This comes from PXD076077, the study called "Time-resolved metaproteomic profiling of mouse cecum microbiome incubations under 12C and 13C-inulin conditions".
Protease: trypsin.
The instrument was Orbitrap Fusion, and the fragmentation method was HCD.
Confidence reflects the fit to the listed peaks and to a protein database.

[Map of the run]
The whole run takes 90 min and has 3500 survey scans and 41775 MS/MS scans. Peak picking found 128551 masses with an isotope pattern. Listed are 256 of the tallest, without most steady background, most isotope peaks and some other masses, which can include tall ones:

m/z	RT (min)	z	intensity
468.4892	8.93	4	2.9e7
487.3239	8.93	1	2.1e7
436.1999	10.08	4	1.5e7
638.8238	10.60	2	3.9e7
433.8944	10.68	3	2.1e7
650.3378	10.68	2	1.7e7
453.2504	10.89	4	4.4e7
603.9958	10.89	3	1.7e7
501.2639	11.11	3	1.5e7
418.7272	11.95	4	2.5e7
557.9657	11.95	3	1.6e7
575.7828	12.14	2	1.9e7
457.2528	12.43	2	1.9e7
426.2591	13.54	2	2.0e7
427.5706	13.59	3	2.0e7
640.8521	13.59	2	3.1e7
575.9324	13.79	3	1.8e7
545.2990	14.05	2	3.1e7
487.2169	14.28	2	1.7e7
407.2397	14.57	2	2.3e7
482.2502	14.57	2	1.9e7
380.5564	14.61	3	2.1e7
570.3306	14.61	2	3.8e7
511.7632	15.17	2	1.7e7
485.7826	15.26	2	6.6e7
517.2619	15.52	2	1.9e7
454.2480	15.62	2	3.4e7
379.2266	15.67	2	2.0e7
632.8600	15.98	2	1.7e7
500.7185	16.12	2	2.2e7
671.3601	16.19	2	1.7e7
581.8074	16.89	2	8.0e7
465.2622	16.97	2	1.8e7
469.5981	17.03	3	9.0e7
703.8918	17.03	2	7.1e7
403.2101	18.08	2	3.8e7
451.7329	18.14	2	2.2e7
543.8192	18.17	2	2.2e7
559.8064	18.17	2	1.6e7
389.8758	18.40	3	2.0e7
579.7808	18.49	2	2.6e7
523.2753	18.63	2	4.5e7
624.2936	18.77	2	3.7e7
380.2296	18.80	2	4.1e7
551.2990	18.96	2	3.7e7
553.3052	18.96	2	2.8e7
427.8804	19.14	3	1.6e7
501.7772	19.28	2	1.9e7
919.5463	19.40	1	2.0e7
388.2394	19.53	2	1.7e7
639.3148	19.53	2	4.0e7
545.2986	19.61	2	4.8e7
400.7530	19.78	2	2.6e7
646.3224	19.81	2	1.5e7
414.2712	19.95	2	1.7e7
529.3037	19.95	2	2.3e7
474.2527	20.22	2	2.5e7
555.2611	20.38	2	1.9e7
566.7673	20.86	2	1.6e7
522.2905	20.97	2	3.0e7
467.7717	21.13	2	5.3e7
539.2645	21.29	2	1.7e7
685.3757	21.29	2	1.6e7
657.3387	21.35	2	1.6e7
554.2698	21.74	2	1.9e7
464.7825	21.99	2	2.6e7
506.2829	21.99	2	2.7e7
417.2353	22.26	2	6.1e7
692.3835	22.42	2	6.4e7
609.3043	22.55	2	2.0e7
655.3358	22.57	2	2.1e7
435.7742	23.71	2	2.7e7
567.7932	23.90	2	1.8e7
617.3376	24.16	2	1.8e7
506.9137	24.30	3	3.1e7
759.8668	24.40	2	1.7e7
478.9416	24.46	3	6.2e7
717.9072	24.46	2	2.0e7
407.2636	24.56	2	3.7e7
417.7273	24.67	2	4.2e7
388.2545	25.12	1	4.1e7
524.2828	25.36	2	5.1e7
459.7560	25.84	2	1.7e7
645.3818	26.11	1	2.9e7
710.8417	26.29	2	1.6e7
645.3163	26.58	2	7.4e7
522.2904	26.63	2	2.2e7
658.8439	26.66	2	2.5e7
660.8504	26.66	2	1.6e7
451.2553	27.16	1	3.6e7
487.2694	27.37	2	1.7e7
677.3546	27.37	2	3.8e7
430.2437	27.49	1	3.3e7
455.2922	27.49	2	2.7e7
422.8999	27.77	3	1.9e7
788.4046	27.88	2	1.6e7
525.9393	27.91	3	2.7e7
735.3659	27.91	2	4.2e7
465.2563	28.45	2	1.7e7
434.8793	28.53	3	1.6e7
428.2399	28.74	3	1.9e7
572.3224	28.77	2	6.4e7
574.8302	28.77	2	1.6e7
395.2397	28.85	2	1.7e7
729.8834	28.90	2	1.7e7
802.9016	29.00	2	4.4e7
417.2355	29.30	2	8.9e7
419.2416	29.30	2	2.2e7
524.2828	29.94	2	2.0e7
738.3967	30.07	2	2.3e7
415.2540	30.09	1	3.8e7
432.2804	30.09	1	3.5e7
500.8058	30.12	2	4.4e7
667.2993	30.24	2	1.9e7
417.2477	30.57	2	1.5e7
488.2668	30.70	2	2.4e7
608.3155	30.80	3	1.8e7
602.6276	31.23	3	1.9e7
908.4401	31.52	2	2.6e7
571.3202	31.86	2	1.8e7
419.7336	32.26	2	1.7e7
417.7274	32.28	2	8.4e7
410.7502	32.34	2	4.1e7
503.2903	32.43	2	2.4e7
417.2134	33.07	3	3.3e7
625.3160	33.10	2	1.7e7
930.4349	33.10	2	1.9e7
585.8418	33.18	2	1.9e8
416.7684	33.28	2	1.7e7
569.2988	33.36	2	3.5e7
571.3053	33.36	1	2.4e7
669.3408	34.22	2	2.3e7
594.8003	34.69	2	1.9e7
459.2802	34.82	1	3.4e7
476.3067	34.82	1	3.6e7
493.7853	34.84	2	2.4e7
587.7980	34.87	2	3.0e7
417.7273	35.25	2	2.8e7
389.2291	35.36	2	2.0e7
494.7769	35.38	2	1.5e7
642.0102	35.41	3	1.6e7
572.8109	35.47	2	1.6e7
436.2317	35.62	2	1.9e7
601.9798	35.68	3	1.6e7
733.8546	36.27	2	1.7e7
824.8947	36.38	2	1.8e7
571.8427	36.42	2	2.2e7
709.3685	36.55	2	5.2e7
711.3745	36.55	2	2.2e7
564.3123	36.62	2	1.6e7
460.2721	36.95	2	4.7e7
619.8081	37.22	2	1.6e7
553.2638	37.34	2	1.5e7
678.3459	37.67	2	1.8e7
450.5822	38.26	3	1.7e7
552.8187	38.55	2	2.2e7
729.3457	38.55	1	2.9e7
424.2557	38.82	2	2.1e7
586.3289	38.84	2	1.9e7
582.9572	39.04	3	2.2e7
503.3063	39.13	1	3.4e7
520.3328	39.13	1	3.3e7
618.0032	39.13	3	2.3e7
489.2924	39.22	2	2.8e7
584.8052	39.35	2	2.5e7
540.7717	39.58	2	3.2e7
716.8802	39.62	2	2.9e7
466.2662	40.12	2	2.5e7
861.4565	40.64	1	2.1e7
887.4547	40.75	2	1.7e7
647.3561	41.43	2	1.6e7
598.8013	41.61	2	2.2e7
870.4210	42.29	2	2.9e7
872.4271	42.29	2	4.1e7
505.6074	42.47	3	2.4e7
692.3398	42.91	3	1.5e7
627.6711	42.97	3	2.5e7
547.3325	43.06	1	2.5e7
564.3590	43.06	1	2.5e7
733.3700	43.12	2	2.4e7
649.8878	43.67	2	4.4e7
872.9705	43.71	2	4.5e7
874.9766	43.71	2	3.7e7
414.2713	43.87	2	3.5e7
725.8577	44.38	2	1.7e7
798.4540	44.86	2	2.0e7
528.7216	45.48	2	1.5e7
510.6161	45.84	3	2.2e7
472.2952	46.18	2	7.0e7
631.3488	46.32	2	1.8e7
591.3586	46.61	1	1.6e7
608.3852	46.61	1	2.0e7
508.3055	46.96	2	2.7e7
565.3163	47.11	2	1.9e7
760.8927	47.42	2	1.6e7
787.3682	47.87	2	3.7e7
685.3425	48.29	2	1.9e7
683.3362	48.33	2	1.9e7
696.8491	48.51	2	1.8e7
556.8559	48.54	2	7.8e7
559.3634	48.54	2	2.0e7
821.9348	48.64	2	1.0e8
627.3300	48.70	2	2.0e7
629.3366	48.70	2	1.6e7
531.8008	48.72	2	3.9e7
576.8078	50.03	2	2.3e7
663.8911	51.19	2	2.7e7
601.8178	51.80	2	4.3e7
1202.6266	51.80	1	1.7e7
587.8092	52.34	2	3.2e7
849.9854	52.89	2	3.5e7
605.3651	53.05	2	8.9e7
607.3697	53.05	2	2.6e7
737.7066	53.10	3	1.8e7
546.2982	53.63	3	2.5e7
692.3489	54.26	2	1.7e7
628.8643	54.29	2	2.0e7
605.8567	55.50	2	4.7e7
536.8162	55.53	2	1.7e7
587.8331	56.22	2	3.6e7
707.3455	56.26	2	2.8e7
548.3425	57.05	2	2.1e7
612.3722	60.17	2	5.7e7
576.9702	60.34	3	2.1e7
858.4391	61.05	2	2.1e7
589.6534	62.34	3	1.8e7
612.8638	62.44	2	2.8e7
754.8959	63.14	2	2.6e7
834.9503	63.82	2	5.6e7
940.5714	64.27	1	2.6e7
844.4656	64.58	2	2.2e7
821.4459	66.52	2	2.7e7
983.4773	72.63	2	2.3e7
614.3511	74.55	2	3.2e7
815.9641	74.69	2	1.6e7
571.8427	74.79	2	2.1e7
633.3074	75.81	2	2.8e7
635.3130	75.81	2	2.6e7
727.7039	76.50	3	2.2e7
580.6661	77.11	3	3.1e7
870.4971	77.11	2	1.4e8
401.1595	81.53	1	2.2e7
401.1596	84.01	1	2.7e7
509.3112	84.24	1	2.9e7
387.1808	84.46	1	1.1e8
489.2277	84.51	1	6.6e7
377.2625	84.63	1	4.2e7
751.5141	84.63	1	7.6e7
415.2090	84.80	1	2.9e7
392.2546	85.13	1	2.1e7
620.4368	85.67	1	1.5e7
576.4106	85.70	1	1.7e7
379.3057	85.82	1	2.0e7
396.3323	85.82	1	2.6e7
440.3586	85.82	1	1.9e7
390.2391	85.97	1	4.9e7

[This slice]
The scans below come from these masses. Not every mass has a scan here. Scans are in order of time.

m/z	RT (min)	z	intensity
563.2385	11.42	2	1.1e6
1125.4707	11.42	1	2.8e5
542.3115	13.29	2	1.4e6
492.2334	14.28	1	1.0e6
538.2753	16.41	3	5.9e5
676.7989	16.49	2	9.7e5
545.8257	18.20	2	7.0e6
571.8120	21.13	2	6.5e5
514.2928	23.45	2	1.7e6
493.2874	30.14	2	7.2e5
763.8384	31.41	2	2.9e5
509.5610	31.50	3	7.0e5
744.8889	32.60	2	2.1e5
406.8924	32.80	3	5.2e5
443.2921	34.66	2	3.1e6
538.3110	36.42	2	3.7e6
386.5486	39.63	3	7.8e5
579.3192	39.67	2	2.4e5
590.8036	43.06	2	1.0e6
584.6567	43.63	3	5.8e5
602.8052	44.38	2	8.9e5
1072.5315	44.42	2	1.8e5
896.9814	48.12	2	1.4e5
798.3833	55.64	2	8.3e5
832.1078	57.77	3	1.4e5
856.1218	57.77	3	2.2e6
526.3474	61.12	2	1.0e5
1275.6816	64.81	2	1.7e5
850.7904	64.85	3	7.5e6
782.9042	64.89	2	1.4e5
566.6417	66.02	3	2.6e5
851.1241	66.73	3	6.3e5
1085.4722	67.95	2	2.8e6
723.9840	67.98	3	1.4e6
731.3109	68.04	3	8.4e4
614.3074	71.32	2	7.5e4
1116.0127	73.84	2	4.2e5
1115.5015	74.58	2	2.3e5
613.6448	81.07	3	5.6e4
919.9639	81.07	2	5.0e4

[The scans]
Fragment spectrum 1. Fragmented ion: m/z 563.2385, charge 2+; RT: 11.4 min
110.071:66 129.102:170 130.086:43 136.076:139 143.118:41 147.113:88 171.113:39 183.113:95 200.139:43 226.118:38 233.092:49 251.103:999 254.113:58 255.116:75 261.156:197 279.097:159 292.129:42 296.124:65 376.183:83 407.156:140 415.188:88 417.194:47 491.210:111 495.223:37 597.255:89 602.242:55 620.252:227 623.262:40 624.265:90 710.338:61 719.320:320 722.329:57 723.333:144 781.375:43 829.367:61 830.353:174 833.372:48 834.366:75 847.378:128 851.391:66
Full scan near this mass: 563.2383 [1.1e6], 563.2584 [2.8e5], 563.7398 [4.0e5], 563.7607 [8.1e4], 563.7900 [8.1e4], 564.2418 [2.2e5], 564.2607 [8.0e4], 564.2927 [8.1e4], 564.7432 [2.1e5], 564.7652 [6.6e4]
Proposed peptide: DYQVEDDNK [99%]
Fragment ions: 147.11 (y1); 261.16 (y2); 376.18 (y3); 491.21 (y4); 620.25 (y5); 719.32 (y6); 847.38 (y7); 279.10 (b2); 407.16 (b3); 129.10 (y1-H2O); 130.09 (y1-NH3); 602.24 (y5-H2O); 829.37 (y7-H2O); 830.35 (y7-NH3); 415.19 (y7-H2O²⁺); 251.10 (a2); 292.13 (internal-YQ); 136.08 (imm. Y)

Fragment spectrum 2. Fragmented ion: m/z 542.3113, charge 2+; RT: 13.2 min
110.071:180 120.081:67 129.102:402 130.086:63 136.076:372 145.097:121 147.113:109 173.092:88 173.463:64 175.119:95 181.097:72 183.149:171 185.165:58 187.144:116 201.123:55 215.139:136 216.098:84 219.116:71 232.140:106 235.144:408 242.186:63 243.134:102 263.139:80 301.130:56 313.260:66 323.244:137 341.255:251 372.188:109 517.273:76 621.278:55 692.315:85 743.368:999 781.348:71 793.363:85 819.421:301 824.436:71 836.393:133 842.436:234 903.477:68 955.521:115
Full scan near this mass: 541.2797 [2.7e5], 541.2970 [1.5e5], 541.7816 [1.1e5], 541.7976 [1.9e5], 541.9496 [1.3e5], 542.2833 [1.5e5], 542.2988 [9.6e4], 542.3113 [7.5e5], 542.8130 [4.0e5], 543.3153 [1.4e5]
Proposed peptide: KLVPEGVEGR [99%]
Fragment ions: 175.12 (y1); 232.14 (y2); 517.27 (y5); 743.37 (y7); 372.19 (y7²⁺); 842.44 (y8); 955.52 (y9); 242.19 (b2); 341.26 (b3); 323.24 (b3-H2O); 313.26 (a3)

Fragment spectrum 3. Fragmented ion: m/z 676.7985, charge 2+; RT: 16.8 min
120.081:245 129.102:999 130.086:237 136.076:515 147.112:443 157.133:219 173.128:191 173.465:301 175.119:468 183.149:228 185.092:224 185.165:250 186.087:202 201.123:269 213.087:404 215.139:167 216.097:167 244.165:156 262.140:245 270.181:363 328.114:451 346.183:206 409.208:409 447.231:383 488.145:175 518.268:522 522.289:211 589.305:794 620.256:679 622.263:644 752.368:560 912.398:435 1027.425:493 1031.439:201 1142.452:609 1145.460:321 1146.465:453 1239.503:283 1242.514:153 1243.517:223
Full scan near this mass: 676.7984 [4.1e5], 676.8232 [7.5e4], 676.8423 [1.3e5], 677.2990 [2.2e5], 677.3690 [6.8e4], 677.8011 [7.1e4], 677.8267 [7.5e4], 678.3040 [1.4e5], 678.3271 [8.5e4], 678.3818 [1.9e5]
Proposed peptide: IPDDC(cam)YAATGNR [99%]
Fragment ions: 175.12 (y1); 346.18 (y3); 447.23 (y4); 518.27 (y5); 589.31 (y6); 752.37 (y7); 912.40 (y8); 1027.43 (y9); 1142.45 (y10); 1239.50 (y11); 620.26 (y11²⁺); 183.15 (a2); 185.09 (internal-PD-CO); 213.09 (internal-PD); 328.11 (internal-PDD); 488.15 (internal-PDDC(cam)); 136.08 (imm. Y)

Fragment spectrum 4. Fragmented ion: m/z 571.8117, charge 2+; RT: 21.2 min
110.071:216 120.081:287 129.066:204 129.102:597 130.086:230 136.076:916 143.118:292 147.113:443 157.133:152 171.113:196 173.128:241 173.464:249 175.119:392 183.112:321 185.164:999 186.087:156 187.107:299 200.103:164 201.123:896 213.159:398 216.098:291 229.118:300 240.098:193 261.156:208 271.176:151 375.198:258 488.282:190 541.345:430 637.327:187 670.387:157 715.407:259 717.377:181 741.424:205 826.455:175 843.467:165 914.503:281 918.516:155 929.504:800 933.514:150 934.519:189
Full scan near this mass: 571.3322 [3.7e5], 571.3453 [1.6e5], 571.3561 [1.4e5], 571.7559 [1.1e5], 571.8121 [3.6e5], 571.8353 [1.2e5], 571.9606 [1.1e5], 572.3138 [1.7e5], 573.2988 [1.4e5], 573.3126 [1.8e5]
Proposed peptide: EVAQNLLNNK [99%]
Fragment ions: 147.11 (y1); 261.16 (y2); 375.20 (y3); 488.28 (y4); 715.41 (y6); 843.47 (y7); 914.50 (y8); 229.12 (b2); 129.10 (y1-H2O); 130.09 (y1-NH3); 637.33 (b6-H2O); 201.12 (a2)

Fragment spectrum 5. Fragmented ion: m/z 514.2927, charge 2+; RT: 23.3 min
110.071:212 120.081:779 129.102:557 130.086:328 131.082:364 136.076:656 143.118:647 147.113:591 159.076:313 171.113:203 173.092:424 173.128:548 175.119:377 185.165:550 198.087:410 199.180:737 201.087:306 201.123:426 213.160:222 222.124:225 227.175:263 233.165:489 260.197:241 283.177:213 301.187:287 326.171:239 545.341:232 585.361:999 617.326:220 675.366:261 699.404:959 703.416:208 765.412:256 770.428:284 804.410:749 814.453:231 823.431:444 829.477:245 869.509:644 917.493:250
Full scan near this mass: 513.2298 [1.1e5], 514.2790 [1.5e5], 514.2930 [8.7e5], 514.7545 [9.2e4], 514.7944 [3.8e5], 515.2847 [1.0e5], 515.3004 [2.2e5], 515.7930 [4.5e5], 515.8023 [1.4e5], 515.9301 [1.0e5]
Proposed peptide: GTGINPEVIK [99%]
Fragment ions: 147.11 (y1); 260.20 (y2); 585.36 (y5); 699.40 (y6); 869.51 (y8); 159.08 (b2); 129.10 (y1-H2O); 130.09 (y1-NH3); 198.09 (b3-H2O); 131.08 (a2); 326.17 (internal-PEV)

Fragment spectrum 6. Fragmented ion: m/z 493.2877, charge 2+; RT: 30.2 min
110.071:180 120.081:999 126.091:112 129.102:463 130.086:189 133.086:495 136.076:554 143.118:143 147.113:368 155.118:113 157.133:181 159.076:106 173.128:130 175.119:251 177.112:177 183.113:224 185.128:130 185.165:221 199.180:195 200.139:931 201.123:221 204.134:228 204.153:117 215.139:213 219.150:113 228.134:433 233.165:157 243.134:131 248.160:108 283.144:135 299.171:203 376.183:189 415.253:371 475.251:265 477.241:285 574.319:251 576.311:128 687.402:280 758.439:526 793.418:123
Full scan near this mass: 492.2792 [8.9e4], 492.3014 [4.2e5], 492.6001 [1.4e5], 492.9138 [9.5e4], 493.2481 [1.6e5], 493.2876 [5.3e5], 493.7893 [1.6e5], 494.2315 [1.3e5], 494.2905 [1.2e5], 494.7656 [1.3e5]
Proposed peptide: NLALVVGDGK [99%]
Fragment ions: 147.11 (y1); 204.13 (y2); 376.18 (y4); 475.25 (y5); 574.32 (y6); 687.40 (y7); 758.44 (y8); 228.13 (b2); 299.17 (b3); 129.10 (y1-H2O); 130.09 (y1-NH3); 200.14 (a2)

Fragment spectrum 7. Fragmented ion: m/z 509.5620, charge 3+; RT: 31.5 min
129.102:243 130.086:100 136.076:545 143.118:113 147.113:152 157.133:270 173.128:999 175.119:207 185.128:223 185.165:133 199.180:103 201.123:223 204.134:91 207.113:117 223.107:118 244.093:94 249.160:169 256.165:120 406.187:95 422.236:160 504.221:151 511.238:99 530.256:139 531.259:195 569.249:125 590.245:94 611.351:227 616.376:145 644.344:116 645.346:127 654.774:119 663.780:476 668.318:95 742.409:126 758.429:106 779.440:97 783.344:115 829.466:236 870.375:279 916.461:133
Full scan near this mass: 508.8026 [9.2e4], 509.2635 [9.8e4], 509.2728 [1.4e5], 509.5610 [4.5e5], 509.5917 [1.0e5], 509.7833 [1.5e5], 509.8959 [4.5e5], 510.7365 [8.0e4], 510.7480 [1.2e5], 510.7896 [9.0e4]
Proposed peptide: SIFGDHSDVYAC(cam)R [99%]
Fragment ions: 175.12 (y1); 406.19 (y3); 569.25 (y4); 668.32 (y5); 783.34 (y6); 870.38 (y7); 504.22 (y8²⁺); 590.25 (y10²⁺); 663.78 (y11²⁺); 201.12 (b2); 654.77 (y11-H2O²⁺); 173.13 (a2); 136.08 (imm. Y)

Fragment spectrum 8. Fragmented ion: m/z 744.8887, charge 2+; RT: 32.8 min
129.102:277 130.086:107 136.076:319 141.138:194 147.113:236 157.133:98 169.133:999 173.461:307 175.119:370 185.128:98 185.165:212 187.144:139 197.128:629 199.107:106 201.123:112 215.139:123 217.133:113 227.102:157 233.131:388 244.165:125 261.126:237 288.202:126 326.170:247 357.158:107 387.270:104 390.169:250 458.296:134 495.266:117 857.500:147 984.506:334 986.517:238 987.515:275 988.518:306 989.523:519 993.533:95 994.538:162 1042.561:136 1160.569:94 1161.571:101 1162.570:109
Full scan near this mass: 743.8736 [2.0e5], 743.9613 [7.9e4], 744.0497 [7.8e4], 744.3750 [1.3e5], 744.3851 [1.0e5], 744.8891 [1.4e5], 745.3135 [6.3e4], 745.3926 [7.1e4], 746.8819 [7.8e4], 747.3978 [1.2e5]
Proposed peptide: M(ox)IEINSVNNPTIK [90%]
Fragment ions: 147.11 (y1); 458.30 (y4); 986.52 (y9); 261.13 (b2); 390.17 (b3); 129.10 (y1-H2O); 130.09 (y1-NH3); 197.13 (b2-CH4SO); 326.17 (b3-CH4SO); 233.13 (a2); 987.52 (y9 iso1); 988.52 (y9 iso2)

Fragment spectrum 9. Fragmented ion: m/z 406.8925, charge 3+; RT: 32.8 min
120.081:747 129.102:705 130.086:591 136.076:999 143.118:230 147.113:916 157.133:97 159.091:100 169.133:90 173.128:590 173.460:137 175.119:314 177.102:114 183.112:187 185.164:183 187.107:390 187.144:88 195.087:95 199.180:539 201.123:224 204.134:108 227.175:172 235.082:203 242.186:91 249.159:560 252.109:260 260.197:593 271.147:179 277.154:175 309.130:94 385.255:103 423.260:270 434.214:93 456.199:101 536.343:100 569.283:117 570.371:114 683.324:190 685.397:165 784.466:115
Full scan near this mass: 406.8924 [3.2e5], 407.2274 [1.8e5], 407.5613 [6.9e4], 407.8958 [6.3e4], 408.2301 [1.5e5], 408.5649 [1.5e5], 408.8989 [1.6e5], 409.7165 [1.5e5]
Proposed peptide: INHGFNLYIK [99%]
Fragment ions: 147.11 (y1); 260.20 (y2); 423.26 (y3); 536.34 (y4); 569.28 (b5); 683.32 (b6); 129.10 (y1-H2O); 130.09 (y1-NH3); 242.19 (y2-H2O); 195.09 (internal-HG); 249.16 (internal-LY-CO); 252.11 (internal-NH); 277.15 (internal-LY); 309.13 (internal-NHG); 456.20 (internal-NHGF); 120.08 (imm. F); 136.08 (imm. Y)

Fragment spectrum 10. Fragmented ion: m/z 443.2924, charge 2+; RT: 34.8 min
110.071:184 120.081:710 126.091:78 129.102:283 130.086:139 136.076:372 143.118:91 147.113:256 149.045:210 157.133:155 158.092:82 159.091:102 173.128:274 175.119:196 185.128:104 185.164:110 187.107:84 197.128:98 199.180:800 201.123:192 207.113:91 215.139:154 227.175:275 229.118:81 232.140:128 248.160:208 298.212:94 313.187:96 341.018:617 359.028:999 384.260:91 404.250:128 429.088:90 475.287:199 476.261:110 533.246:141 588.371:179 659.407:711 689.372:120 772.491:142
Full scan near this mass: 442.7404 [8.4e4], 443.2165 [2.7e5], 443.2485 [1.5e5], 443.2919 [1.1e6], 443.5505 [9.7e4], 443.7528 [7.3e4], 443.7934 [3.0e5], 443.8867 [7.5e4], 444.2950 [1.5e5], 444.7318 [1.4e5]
Proposed peptide: LLALAGVTK [99%]
Fragment ions: 147.11 (y1); 248.16 (y2); 404.25 (y4); 475.29 (y5); 588.37 (y6); 659.41 (y7); 772.49 (y8); 227.18 (b2); 298.21 (b3); 129.10 (y1-H2O); 130.09 (y1-NH3); 199.18 (a2); 313.19 (internal-ALAG)

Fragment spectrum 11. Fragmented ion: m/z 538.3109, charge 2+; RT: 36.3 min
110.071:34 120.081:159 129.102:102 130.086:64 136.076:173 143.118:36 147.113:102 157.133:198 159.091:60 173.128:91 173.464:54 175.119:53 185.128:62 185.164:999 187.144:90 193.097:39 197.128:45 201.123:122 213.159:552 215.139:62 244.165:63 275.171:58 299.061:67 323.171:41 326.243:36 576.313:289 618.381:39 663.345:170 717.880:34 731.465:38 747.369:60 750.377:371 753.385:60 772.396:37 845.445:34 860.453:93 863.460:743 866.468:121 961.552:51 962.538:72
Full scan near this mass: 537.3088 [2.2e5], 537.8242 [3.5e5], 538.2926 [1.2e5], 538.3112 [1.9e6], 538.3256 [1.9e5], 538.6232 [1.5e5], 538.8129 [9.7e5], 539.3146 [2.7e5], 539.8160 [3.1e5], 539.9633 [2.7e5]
Proposed peptide: LVLSSPGFGAK [99%]
Fragment ions: 147.11 (y1); 275.17 (y3); 576.31 (y6); 663.35 (y7); 750.38 (y8); 863.46 (y9); 962.54 (y10); 213.16 (b2); 326.24 (b3); 129.10 (y1-H2O); 130.09 (y1-NH3); 201.12 (y2-NH3); 323.17 (y7-H2O²⁺); 845.45 (y9-H2O); 185.16 (a2); 120.08 (imm. F)

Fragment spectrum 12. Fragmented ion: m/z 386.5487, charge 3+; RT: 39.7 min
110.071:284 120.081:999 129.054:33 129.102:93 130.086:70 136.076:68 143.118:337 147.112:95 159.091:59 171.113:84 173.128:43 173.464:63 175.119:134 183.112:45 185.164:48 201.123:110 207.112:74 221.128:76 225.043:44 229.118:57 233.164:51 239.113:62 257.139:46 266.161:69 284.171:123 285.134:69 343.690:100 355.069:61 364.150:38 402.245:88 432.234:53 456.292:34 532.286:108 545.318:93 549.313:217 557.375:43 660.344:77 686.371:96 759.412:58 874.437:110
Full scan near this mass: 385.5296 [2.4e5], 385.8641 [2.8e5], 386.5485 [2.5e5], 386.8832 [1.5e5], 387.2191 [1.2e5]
Proposed peptide: IGLDGGIFTHK [99%]
Fragment ions: 147.11 (y1); 284.17 (y2); 532.29 (y4); 759.41 (y7); 874.44 (y8); 171.11 (b2); 129.10 (y1-H2O); 130.09 (y1-NH3); 266.16 (y2-H2O); 143.12 (a2); 201.12 (internal-LD-CO); 229.12 (internal-LD); 239.11 (internal-TH); 110.07 (imm. H); 120.08 (imm. F)

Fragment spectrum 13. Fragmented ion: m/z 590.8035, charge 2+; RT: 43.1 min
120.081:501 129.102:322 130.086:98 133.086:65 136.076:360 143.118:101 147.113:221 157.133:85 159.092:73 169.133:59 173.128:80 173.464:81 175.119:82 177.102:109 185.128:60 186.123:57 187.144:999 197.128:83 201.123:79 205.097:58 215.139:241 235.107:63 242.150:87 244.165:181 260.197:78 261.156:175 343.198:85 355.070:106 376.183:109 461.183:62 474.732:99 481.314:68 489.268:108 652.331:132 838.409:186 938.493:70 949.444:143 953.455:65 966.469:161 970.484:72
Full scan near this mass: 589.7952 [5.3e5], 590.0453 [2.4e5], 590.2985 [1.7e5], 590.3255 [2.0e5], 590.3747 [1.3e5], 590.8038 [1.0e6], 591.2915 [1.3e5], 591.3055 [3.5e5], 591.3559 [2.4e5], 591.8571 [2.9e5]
Proposed peptide: TIQWYLDNK [99%]
Fragment ions: 147.11 (y1); 261.16 (y2); 376.18 (y3); 489.27 (y4); 652.33 (y5); 838.41 (y6); 966.47 (y7); 215.14 (b2); 343.20 (b3); 129.10 (y1-H2O); 130.09 (y1-NH3); 949.44 (y7-NH3); 474.73 (y7-H2O²⁺); 197.13 (b2-H2O); 187.14 (a2); 242.15 (internal-IQ); 136.08 (imm. Y); 159.09 (imm. W)

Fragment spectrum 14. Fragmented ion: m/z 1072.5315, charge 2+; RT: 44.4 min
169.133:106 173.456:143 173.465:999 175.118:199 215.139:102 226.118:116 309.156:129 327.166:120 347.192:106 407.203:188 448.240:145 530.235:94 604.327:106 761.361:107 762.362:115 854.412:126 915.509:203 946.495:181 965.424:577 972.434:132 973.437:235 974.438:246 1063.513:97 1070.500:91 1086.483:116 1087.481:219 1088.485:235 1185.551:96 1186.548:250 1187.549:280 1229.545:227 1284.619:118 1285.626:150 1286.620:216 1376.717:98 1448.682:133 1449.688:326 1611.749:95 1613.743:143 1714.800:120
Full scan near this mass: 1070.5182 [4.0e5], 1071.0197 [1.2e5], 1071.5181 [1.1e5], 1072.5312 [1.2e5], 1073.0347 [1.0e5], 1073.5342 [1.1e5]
Proposed peptide: GATHYTHWFQPLTGVTAEK [90%]
Fragment ions: 347.19 (y3); 448.24 (y4); 604.33 (y6); 915.51 (y9); 1376.72 (y12); 530.24 (b5); 1229.55 (b10); 762.36 (b13-NH3²⁺)

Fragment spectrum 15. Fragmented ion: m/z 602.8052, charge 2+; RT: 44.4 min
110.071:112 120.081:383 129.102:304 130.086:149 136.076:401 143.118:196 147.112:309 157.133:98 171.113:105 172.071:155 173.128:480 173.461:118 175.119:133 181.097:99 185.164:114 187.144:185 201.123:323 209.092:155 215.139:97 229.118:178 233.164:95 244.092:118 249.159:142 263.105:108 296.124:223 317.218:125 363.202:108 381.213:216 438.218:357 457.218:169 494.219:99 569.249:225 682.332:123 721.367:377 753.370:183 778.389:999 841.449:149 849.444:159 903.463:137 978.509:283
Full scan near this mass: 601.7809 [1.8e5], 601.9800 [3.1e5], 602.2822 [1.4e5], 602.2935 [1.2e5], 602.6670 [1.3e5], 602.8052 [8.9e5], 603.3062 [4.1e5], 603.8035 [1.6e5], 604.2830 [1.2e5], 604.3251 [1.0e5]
Proposed peptide: EPSLGPC(cam)FGIK [99%]
Fragment ions: 147.11 (y1); 317.22 (y3); 721.37 (y6); 778.39 (y7); 978.51 (y9); 129.10 (y1-H2O); 130.09 (y1-NH3); 209.09 (b2-H2O); 296.12 (b3-H2O); 120.08 (imm. F)

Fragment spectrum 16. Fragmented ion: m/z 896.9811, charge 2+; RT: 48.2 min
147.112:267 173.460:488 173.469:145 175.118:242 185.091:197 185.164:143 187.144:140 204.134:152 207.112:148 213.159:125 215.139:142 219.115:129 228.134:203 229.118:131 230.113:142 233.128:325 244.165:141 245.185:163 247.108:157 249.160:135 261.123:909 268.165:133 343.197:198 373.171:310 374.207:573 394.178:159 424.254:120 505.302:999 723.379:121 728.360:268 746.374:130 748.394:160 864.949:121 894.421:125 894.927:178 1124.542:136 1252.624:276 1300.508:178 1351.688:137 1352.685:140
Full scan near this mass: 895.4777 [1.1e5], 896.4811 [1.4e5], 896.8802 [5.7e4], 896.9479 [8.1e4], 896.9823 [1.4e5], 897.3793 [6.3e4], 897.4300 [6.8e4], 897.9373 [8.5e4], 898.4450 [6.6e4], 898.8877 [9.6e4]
Proposed peptide: ATIGVVGN(deam)GDHNLINLGK [55%]; ATIGVVGNGDHN(deam)LINLGK [20%]; ATIGVVGNGDHNLIN(deam)LGK [5%]
Fragment ions, assuming the first: 147.11 (y1); 204.13 (y2); 1252.62 (y12); 1351.69 (y13); 343.20 (b4); 268.17 (b3-H2O); 424.25 (b5-H2O); 1352.69 (y13 iso1)

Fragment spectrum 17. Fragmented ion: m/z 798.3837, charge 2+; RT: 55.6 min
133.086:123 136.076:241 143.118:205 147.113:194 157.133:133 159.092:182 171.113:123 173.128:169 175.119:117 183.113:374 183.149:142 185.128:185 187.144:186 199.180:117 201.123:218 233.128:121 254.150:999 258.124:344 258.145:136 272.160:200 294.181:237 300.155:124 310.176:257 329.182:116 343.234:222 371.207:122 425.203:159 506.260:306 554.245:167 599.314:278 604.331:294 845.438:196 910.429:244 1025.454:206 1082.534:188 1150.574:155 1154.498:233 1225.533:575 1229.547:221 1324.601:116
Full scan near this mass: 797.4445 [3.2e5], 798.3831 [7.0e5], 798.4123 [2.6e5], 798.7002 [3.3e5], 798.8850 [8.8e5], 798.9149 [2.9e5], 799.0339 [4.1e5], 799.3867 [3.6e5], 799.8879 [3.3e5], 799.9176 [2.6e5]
Proposed peptide: LSAVAEDLGWEDYK [99%]
Fragment ions: 147.11 (y1); 310.18 (y2); 425.20 (y3); 554.25 (y4); 910.43 (y7); 1025.45 (y8); 1154.50 (y9); 1225.53 (y10); 1324.60 (y11); 201.12 (b2); 272.16 (b3); 183.11 (b2-H2O); 254.15 (b3-H2O); 173.13 (a2); 143.12 (internal-AV-CO); 171.11 (internal-AV); 258.15 (internal-SAV); 300.16 (internal-VAE); 329.18 (internal-SAVA); 136.08 (imm. Y); 159.09 (imm. W)

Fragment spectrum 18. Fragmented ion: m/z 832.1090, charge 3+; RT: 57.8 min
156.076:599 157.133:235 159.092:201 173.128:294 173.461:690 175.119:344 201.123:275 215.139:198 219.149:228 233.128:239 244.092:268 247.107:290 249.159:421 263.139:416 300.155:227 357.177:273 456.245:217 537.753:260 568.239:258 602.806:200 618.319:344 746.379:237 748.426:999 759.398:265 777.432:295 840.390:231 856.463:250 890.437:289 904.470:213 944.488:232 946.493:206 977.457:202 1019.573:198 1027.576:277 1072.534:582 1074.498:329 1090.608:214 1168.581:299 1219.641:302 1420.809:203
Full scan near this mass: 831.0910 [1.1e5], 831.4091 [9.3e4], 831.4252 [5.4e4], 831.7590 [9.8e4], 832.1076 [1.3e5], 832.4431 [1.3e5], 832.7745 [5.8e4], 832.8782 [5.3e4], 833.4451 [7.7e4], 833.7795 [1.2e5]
Proposed peptide: LADLIDRPNVLVTPHTAFYTTH [60%]
Fragment ions: 156.08 (y1); 840.39 (y7); 1074.50 (y9); 537.75 (y9²⁺); 300.16 (b3); 1420.81 (b13); 157.13 (a2)

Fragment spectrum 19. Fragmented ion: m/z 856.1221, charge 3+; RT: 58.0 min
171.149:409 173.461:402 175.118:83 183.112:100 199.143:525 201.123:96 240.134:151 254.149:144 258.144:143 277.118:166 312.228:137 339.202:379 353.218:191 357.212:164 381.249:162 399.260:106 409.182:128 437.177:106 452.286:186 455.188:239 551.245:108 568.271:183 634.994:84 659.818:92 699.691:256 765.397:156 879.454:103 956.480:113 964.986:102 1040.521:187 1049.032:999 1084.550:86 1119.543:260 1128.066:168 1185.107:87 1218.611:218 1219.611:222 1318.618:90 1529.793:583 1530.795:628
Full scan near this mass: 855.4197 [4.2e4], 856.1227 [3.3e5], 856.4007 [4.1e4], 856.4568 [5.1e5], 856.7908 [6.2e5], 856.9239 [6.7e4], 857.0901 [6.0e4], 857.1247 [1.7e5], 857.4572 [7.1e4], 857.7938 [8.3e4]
Proposed peptide: VVISAPAGNDLPTIVFNTNH(ox)ETLK [35%]
Fragment ions: 1119.54 (y9); 1218.61 (y10); 1529.79 (y13); 765.40 (y13²⁺); 879.45 (y15²⁺); 964.99 (y17²⁺); 1049.03 (y19²⁺); 1084.55 (y20²⁺); 1128.07 (y21²⁺); 199.14 (b2); 312.23 (b3); 399.26 (b4); 956.48 (y17-NH3²⁺); 1040.52 (y19-NH3²⁺); 381.25 (b4-H2O); 452.29 (b5-H2O); 171.15 (a2); 183.11 (internal-IS-H2O); 201.12 (internal-IS); 240.13 (internal-APA); 455.19 (internal-PAGND); 568.27 (internal-PAGNDL); 1219.61 (y10 iso1); 1530.80 (y13 iso1)

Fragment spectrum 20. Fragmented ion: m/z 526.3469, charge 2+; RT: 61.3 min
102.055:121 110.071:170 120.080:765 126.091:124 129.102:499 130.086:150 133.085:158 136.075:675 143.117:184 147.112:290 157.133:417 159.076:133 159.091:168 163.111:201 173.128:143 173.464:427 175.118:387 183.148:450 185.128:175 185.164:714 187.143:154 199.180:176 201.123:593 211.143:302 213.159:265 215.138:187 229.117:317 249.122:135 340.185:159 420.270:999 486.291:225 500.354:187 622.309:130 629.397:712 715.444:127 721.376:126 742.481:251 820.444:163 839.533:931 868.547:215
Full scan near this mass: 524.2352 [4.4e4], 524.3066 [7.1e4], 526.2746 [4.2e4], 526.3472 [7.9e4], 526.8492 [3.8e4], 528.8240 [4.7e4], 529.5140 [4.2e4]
Proposed peptide: IVPLEVIIR [99%]
Fragment ions: 175.12 (y1); 500.35 (y4); 629.40 (y5); 742.48 (y6); 839.53 (y7); 420.27 (y7²⁺); 213.16 (b2); 185.16 (a2); 340.19 (internal-PLE); 102.06 (imm. E)

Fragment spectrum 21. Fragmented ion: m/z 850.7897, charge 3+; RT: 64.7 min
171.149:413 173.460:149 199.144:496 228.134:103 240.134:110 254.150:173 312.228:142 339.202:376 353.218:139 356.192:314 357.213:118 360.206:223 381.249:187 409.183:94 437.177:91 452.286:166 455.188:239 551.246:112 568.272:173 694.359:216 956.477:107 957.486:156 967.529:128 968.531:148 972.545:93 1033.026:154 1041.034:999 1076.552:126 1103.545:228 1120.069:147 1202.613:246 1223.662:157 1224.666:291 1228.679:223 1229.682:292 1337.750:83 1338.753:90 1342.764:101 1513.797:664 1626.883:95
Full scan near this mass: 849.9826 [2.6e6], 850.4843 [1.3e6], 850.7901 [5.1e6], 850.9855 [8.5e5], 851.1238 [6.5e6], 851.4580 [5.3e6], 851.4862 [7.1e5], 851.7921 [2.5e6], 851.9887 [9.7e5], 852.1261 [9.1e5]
Proposed peptide: VVISAPAGNDLPTIVFNTNHETLK [90%]
Fragment ions: 956.48 (y8); 1103.55 (y9); 1202.61 (y10); 1513.80 (y13); 1626.88 (y14); 1041.03 (y19²⁺); 1076.55 (y20²⁺); 1120.07 (y21²⁺); 199.14 (b2); 312.23 (b3); 381.25 (b4-H2O); 452.29 (b5-H2O); 171.15 (a2); 240.13 (internal-APA); 455.19 (internal-PAGND); 568.27 (internal-PAGNDL)

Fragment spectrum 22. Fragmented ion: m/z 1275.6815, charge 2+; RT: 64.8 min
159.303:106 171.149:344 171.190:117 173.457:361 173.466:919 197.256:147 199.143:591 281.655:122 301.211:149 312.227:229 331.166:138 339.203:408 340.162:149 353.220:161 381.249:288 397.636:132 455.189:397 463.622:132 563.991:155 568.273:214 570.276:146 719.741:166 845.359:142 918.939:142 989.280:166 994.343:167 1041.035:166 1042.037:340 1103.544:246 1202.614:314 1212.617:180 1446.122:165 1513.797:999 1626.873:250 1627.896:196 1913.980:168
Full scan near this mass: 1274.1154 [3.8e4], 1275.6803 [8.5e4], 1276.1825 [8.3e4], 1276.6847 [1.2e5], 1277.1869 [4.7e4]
Same neutral mass as scan 21, in a different charge state and at about the same time. The peaks in common include that scan's b2, b3, y9, y10, y13, y14 and y19²⁺.
Proposed peptide: VVISAPAGNDLPTIVFNTNHETLK [90%]
Fragment ions: 1103.54 (y9); 1202.61 (y10); 1513.80 (y13); 1626.87 (y14); 1041.04 (y19²⁺); 199.14 (b2); 312.23 (b3); 381.25 (b4-H2O); 171.15 (a2); 340.16 (internal-PAGN); 455.19 (internal-PAGND); 568.27 (internal-PAGNDL)

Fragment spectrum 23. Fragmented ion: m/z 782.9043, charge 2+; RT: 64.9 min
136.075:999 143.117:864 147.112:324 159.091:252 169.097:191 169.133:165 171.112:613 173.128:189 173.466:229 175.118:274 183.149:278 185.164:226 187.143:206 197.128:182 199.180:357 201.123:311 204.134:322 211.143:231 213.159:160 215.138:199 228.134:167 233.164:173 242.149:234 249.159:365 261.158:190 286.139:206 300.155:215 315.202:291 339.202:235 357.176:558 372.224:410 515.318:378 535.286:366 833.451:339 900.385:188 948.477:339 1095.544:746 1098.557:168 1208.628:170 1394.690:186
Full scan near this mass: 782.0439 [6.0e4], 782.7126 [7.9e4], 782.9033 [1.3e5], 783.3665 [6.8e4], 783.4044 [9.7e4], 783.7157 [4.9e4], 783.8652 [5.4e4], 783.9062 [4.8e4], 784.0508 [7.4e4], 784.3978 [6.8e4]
Proposed peptide: AVADIFDGLQYGPAK [99%]
Fragment ions: 147.11 (y1); 315.20 (y3); 372.22 (y4); 535.29 (y5); 833.45 (y8); 948.48 (y9); 1095.54 (y10); 1208.63 (y11); 1394.69 (y13); 171.11 (b2); 242.15 (b3); 357.18 (b4); 201.12 (y2-NH3); 143.12 (a2); 169.10 (internal-PA); 233.16 (internal-IF-CO); 261.16 (internal-IF); 286.14 (internal-VAD); 300.16 (internal-ADI); 136.08 (imm. Y)

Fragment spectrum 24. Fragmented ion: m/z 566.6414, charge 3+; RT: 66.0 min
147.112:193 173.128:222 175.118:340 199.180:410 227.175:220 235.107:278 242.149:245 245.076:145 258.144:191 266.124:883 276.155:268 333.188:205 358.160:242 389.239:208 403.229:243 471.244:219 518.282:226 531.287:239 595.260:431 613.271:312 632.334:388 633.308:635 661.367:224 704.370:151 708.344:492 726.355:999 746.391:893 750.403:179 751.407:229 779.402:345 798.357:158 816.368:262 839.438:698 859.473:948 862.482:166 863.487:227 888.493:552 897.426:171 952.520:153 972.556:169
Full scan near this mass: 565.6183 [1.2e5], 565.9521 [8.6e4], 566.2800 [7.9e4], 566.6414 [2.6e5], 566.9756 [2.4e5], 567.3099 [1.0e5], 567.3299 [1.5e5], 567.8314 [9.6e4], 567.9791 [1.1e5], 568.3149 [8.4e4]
Proposed peptide: HQPYSLILLDEIEK [99%]
Fragment ions: 147.11 (y1); 276.16 (y2); 389.24 (y3); 518.28 (y4); 633.31 (y5); 746.39 (y6); 859.47 (y7); 972.56 (y8); 266.12 (b2); 613.27 (b5); 726.36 (b6); 839.44 (b7); 952.52 (b8); 258.14 (y2-H2O); 595.26 (b5-H2O); 708.34 (b6-H2O); 199.18 (internal-LI-CO); 227.18 (internal-LI); 245.08 (internal-DE); 358.16 (internal-LDE); 471.24 (internal-LLDE)

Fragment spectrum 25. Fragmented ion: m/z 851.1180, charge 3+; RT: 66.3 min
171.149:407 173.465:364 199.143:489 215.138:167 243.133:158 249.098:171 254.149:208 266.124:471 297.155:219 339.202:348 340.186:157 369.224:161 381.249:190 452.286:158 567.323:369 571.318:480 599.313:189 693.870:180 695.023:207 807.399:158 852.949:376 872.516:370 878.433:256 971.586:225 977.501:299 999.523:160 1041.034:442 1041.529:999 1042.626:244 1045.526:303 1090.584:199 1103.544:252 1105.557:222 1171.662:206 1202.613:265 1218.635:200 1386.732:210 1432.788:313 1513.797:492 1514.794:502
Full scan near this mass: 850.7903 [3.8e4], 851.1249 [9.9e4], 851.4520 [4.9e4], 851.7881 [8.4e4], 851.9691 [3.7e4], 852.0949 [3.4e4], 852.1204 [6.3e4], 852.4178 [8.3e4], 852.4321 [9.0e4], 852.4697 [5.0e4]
Compared with scan 22, this peptide measures about 0.98 Da heavier. The peaks in common include scan 22's b2, y9, y10 and y13. Shifted by that mass, divided by the ion's charge: that scan's y19²⁺ to 1041.53.
Proposed peptide: VVISAPAGN(deam)DLPTIVFNTNHETLK [55%]
Fragment ions: 1103.54 (y9); 1202.61 (y10); 1513.80 (y13); 1041.53 (y19²⁺); 199.14 (b2); 381.25 (b4-H2O); 452.29 (b5-H2O); 1218.64 (b13-H2O); 171.15 (a2); 297.16 (internal-APAG); 1514.79 (y13 iso1)

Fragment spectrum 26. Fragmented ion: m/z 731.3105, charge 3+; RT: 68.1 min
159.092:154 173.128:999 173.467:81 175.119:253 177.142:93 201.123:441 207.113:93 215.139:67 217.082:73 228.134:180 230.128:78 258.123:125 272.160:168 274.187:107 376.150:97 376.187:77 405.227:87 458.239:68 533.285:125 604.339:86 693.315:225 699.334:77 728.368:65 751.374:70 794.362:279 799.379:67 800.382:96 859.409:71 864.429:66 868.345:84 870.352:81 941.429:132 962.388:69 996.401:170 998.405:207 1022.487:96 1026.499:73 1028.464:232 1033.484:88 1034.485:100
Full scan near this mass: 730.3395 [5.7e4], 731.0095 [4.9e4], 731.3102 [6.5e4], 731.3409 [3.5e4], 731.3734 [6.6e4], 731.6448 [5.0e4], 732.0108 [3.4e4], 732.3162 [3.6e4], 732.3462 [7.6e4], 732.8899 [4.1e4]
Proposed peptide: TVAWYDNEYSFTC(cam)QMVR with a sodium ion in place of a proton (+21.982 Da); the site is not settled [90%]
Fragment ions: 175.12 (y1); 274.19 (y2); 405.23 (y3); 533.29 (y4); 693.32 (y5); 794.36 (y6); 941.43 (y7); 1028.46 (y8); 996.40 (y15²⁺); 201.12 (b2); 272.16 (b3); 458.24 (b4); 173.13 (a2); 230.13 (internal-AW-CO); 258.12 (internal-AW); 159.09 (imm. W)

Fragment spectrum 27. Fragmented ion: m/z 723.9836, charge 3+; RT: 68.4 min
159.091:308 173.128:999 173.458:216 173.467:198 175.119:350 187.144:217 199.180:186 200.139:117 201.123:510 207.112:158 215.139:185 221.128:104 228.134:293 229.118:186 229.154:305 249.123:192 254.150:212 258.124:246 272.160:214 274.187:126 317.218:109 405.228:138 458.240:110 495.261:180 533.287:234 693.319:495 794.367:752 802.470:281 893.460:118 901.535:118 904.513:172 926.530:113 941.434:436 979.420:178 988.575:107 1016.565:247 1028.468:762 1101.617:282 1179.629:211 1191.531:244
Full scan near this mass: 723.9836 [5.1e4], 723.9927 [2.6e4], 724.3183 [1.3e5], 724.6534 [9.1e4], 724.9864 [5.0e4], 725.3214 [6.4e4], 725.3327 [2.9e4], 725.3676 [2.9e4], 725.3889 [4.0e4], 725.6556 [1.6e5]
Relative to scan 26, this peptide measures about 21.98 Da lighter. Shared peaks include scan 26's y1, y2, y3, y4, y5, y6, y7 and y8.
Proposed peptide: TVAWYDNEYSFTC(cam)QMVR [99%]
Fragment ions: 175.12 (y1); 274.19 (y2); 405.23 (y3); 533.29 (y4); 693.32 (y5); 794.37 (y6); 941.43 (y7); 1028.47 (y8); 1191.53 (y9); 201.12 (b2); 272.16 (b3); 458.24 (b4); 979.42 (b8); 254.15 (b3-H2O); 173.13 (a2); 221.13 (internal-FT-CO); 249.12 (internal-FT); 258.12 (internal-AW); 159.09 (imm. W)

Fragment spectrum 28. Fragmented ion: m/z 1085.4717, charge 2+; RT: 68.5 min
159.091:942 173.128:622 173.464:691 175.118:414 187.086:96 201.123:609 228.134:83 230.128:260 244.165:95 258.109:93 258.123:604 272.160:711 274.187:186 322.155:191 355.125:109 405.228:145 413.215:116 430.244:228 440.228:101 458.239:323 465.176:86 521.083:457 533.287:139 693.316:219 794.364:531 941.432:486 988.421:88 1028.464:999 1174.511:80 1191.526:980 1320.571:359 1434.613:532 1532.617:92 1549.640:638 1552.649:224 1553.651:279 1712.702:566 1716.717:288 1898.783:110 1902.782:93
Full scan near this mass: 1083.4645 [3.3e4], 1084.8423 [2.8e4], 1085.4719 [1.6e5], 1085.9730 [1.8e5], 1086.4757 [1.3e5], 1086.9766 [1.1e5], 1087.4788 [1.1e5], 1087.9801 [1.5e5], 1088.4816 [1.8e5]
Same neutral mass as scan 27, at another charge and at about the same time. Shared peaks include scan 27's y2, y3, y4, y5, y6, y7, y8 and y9.
Proposed peptide: TVAWYDNEYSFTC(cam)QMVR [99%]
Fragment ions: 175.12 (y1); 274.19 (y2); 405.23 (y3); 533.29 (y4); 693.32 (y5); 794.36 (y6); 941.43 (y7); 1028.46 (y8); 1191.53 (y9); 1320.57 (y10); 1434.61 (y11); 1549.64 (y12); 1712.70 (y13); 1898.78 (y14); 201.12 (b2); 272.16 (b3); 458.24 (b4); 1174.51 (y9-NH3); 1532.62 (y12-NH3); 440.23 (b4-H2O); 173.13 (a2); 244.17 (a3); 430.24 (a4); 230.13 (internal-AW-CO); 258.12 (internal-AW); 465.18 (internal-WYD); 159.09 (imm. W)

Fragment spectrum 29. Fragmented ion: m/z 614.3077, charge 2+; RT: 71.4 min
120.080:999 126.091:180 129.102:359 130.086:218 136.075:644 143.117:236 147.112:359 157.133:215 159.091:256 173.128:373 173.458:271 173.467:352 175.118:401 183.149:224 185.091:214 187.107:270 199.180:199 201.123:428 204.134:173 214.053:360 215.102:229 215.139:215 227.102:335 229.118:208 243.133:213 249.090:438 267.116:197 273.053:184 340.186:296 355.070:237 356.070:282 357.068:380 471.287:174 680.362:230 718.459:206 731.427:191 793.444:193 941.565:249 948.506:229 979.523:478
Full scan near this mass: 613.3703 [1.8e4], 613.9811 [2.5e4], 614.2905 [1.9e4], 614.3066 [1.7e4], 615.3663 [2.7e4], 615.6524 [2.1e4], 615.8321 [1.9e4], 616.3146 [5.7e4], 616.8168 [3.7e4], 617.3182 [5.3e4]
Proposed peptide: TM(ox)WIDLFTGK [99%]
Fragment ions: 147.11 (y1); 204.13 (y2); 680.36 (y6); 793.44 (y7); 979.52 (y8); 249.09 (b2); 129.10 (y1-H2O); 130.09 (y1-NH3); 187.11 (y2-NH3); 185.09 (b2-CH4SO); 120.08 (imm. F); 159.09 (imm. W)

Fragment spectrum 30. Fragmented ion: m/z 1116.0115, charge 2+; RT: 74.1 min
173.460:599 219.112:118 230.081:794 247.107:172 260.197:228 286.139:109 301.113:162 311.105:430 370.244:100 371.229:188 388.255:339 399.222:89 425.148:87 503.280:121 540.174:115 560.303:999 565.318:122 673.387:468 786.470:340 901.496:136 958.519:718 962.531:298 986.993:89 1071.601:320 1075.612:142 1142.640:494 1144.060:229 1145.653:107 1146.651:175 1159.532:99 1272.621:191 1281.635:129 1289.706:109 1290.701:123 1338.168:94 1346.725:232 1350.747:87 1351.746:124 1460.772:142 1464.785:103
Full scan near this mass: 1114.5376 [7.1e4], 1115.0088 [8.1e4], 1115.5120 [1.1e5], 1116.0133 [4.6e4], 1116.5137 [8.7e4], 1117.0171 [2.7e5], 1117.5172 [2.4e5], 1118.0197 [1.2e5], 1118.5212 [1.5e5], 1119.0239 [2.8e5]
Proposed peptide: YM(ox)NDNDNGFALGDIIGDQLK picked at isotope +2 [98%]
Fragment ions: 260.20 (y2); 388.26 (y3); 503.28 (y4); 560.30 (y5); 673.39 (y6); 786.47 (y7); 901.50 (y8); 958.52 (y9); 1071.60 (y10); 1142.64 (y11); 1289.71 (y12); 1346.73 (y13); 1460.77 (y14); 311.11 (b2); 425.15 (b3); 540.17 (b4); 370.24 (y3-H2O); 371.23 (y3-NH3); 247.11 (b2-CH4SO); 219.11 (internal-FA); 286.14 (internal-LGD); 301.11 (internal-GDQ); 399.22 (internal-LGDI); 1290.70 (y12 iso1)

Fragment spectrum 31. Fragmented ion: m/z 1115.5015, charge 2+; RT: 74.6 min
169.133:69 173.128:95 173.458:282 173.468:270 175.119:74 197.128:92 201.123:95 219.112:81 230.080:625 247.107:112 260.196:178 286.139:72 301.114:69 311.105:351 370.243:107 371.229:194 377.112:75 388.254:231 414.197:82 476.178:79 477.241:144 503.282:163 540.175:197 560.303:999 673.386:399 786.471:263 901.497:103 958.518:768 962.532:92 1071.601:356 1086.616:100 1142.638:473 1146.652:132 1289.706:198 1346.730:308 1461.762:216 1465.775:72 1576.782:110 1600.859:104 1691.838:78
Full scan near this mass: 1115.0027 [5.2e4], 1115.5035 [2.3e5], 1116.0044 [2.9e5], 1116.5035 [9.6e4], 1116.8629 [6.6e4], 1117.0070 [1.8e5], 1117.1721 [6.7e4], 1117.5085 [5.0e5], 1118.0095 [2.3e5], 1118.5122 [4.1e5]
Proposed peptide: YM(ox)NDNDN(deam)GFALGDIIGDQLK [99%]
Fragment ions: 260.20 (y2); 388.25 (y3); 503.28 (y4); 560.30 (y5); 673.39 (y6); 786.47 (y7); 901.50 (y8); 958.52 (y9); 1071.60 (y10); 1142.64 (y11); 1289.71 (y12); 1346.73 (y13); 1461.76 (y14); 1576.78 (y15); 311.11 (b2); 540.18 (b4); 370.24 (y3-H2O); 371.23 (y3-NH3); 247.11 (b2-CH4SO); 476.18 (b4-CH4SO); 219.11 (internal-FA); 286.14 (internal-LGD); 301.11 (internal-GDQ); 377.11 (internal-M(ox)ND); 414.20 (internal-IGDQ)

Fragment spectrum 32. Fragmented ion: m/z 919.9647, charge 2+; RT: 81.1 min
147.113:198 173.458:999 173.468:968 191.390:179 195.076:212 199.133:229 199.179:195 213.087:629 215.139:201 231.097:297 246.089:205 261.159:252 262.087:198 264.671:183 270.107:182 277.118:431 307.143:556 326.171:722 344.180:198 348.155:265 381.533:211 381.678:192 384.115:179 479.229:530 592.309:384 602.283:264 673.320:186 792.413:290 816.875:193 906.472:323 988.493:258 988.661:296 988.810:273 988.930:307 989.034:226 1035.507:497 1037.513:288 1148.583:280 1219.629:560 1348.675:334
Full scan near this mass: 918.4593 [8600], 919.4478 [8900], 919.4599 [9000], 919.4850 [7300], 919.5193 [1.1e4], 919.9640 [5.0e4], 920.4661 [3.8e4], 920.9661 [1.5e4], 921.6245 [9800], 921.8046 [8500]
Proposed peptide: ETLFEAIENSLLTAC(cam)K [99%]
Fragment ions: 147.11 (y1); 307.14 (y2); 479.23 (y4); 592.31 (y5); 792.41 (y7); 906.47 (y8); 1035.51 (y9); 1148.58 (y10); 1219.63 (y11); 1348.68 (y12); 231.10 (b2); 344.18 (b3); 213.09 (b2-H2O); 326.17 (b3-H2O); 602.28 (b5-H2O); 673.32 (b6-H2O); 215.14 (internal-TL); 261.16 (internal-LF); 277.12 (internal-FE); 348.16 (internal-FEA)

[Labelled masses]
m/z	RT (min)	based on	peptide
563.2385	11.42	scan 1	DYQVEDDNK
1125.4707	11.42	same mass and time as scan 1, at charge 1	DYQVEDDNK
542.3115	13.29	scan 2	KLVPEGVEGR
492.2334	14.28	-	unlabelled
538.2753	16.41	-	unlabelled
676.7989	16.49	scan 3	IPDDC(cam)YAATGNR
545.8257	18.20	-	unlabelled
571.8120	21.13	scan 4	EVAQNLLNNK
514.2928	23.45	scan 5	GTGINPEVIK
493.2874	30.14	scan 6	NLALVVGDGK
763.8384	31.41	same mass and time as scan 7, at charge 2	SIFGDHSDVYAC(cam)R
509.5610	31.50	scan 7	SIFGDHSDVYAC(cam)R
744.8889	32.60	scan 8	M(ox)IEINSVNNPTIK
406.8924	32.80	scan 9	INHGFNLYIK
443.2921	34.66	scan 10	LLALAGVTK
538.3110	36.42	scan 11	LVLSSPGFGAK
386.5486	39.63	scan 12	IGLDGGIFTHK
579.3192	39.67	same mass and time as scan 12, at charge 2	IGLDGGIFTHK
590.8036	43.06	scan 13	TIQWYLDNK
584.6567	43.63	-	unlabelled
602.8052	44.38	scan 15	EPSLGPC(cam)FGIK
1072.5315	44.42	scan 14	GATHYTHWFQPLTGVTAEK
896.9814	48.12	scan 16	ATIGVVGN(deam)GDHNLINLGK (site uncertain)
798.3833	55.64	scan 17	LSAVAEDLGWEDYK
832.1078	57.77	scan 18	LADLIDRPNVLVTPHTAFYTTH (uncertain)
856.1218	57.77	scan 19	VVISAPAGNDLPTIVFNTNH(ox)ETLK (only a guess)
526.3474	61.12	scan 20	IVPLEVIIR
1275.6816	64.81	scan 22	VVISAPAGNDLPTIVFNTNHETLK
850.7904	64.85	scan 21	VVISAPAGNDLPTIVFNTNHETLK
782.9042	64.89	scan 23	AVADIFDGLQYGPAK
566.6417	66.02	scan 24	HQPYSLILLDEIEK
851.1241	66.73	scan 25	VVISAPAGN(deam)DLPTIVFNTNHETLK (uncertain)
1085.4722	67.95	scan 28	TVAWYDNEYSFTC(cam)QMVR
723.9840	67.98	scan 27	TVAWYDNEYSFTC(cam)QMVR
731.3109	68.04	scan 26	TVAWYDNEYSFTC(cam)QMVR + a sodium ion in place of a proton (+21.982 Da) (site open)
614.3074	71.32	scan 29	TM(ox)WIDLFTGK
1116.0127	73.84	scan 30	YM(ox)NDNDNGFALGDIIGDQLK picked at isotope +2
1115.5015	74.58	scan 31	YM(ox)NDNDN(deam)GFALGDIIGDQLK
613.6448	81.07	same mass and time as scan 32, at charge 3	ETLFEAIENSLLTAC(cam)K
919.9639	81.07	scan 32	ETLFEAIENSLLTAC(cam)K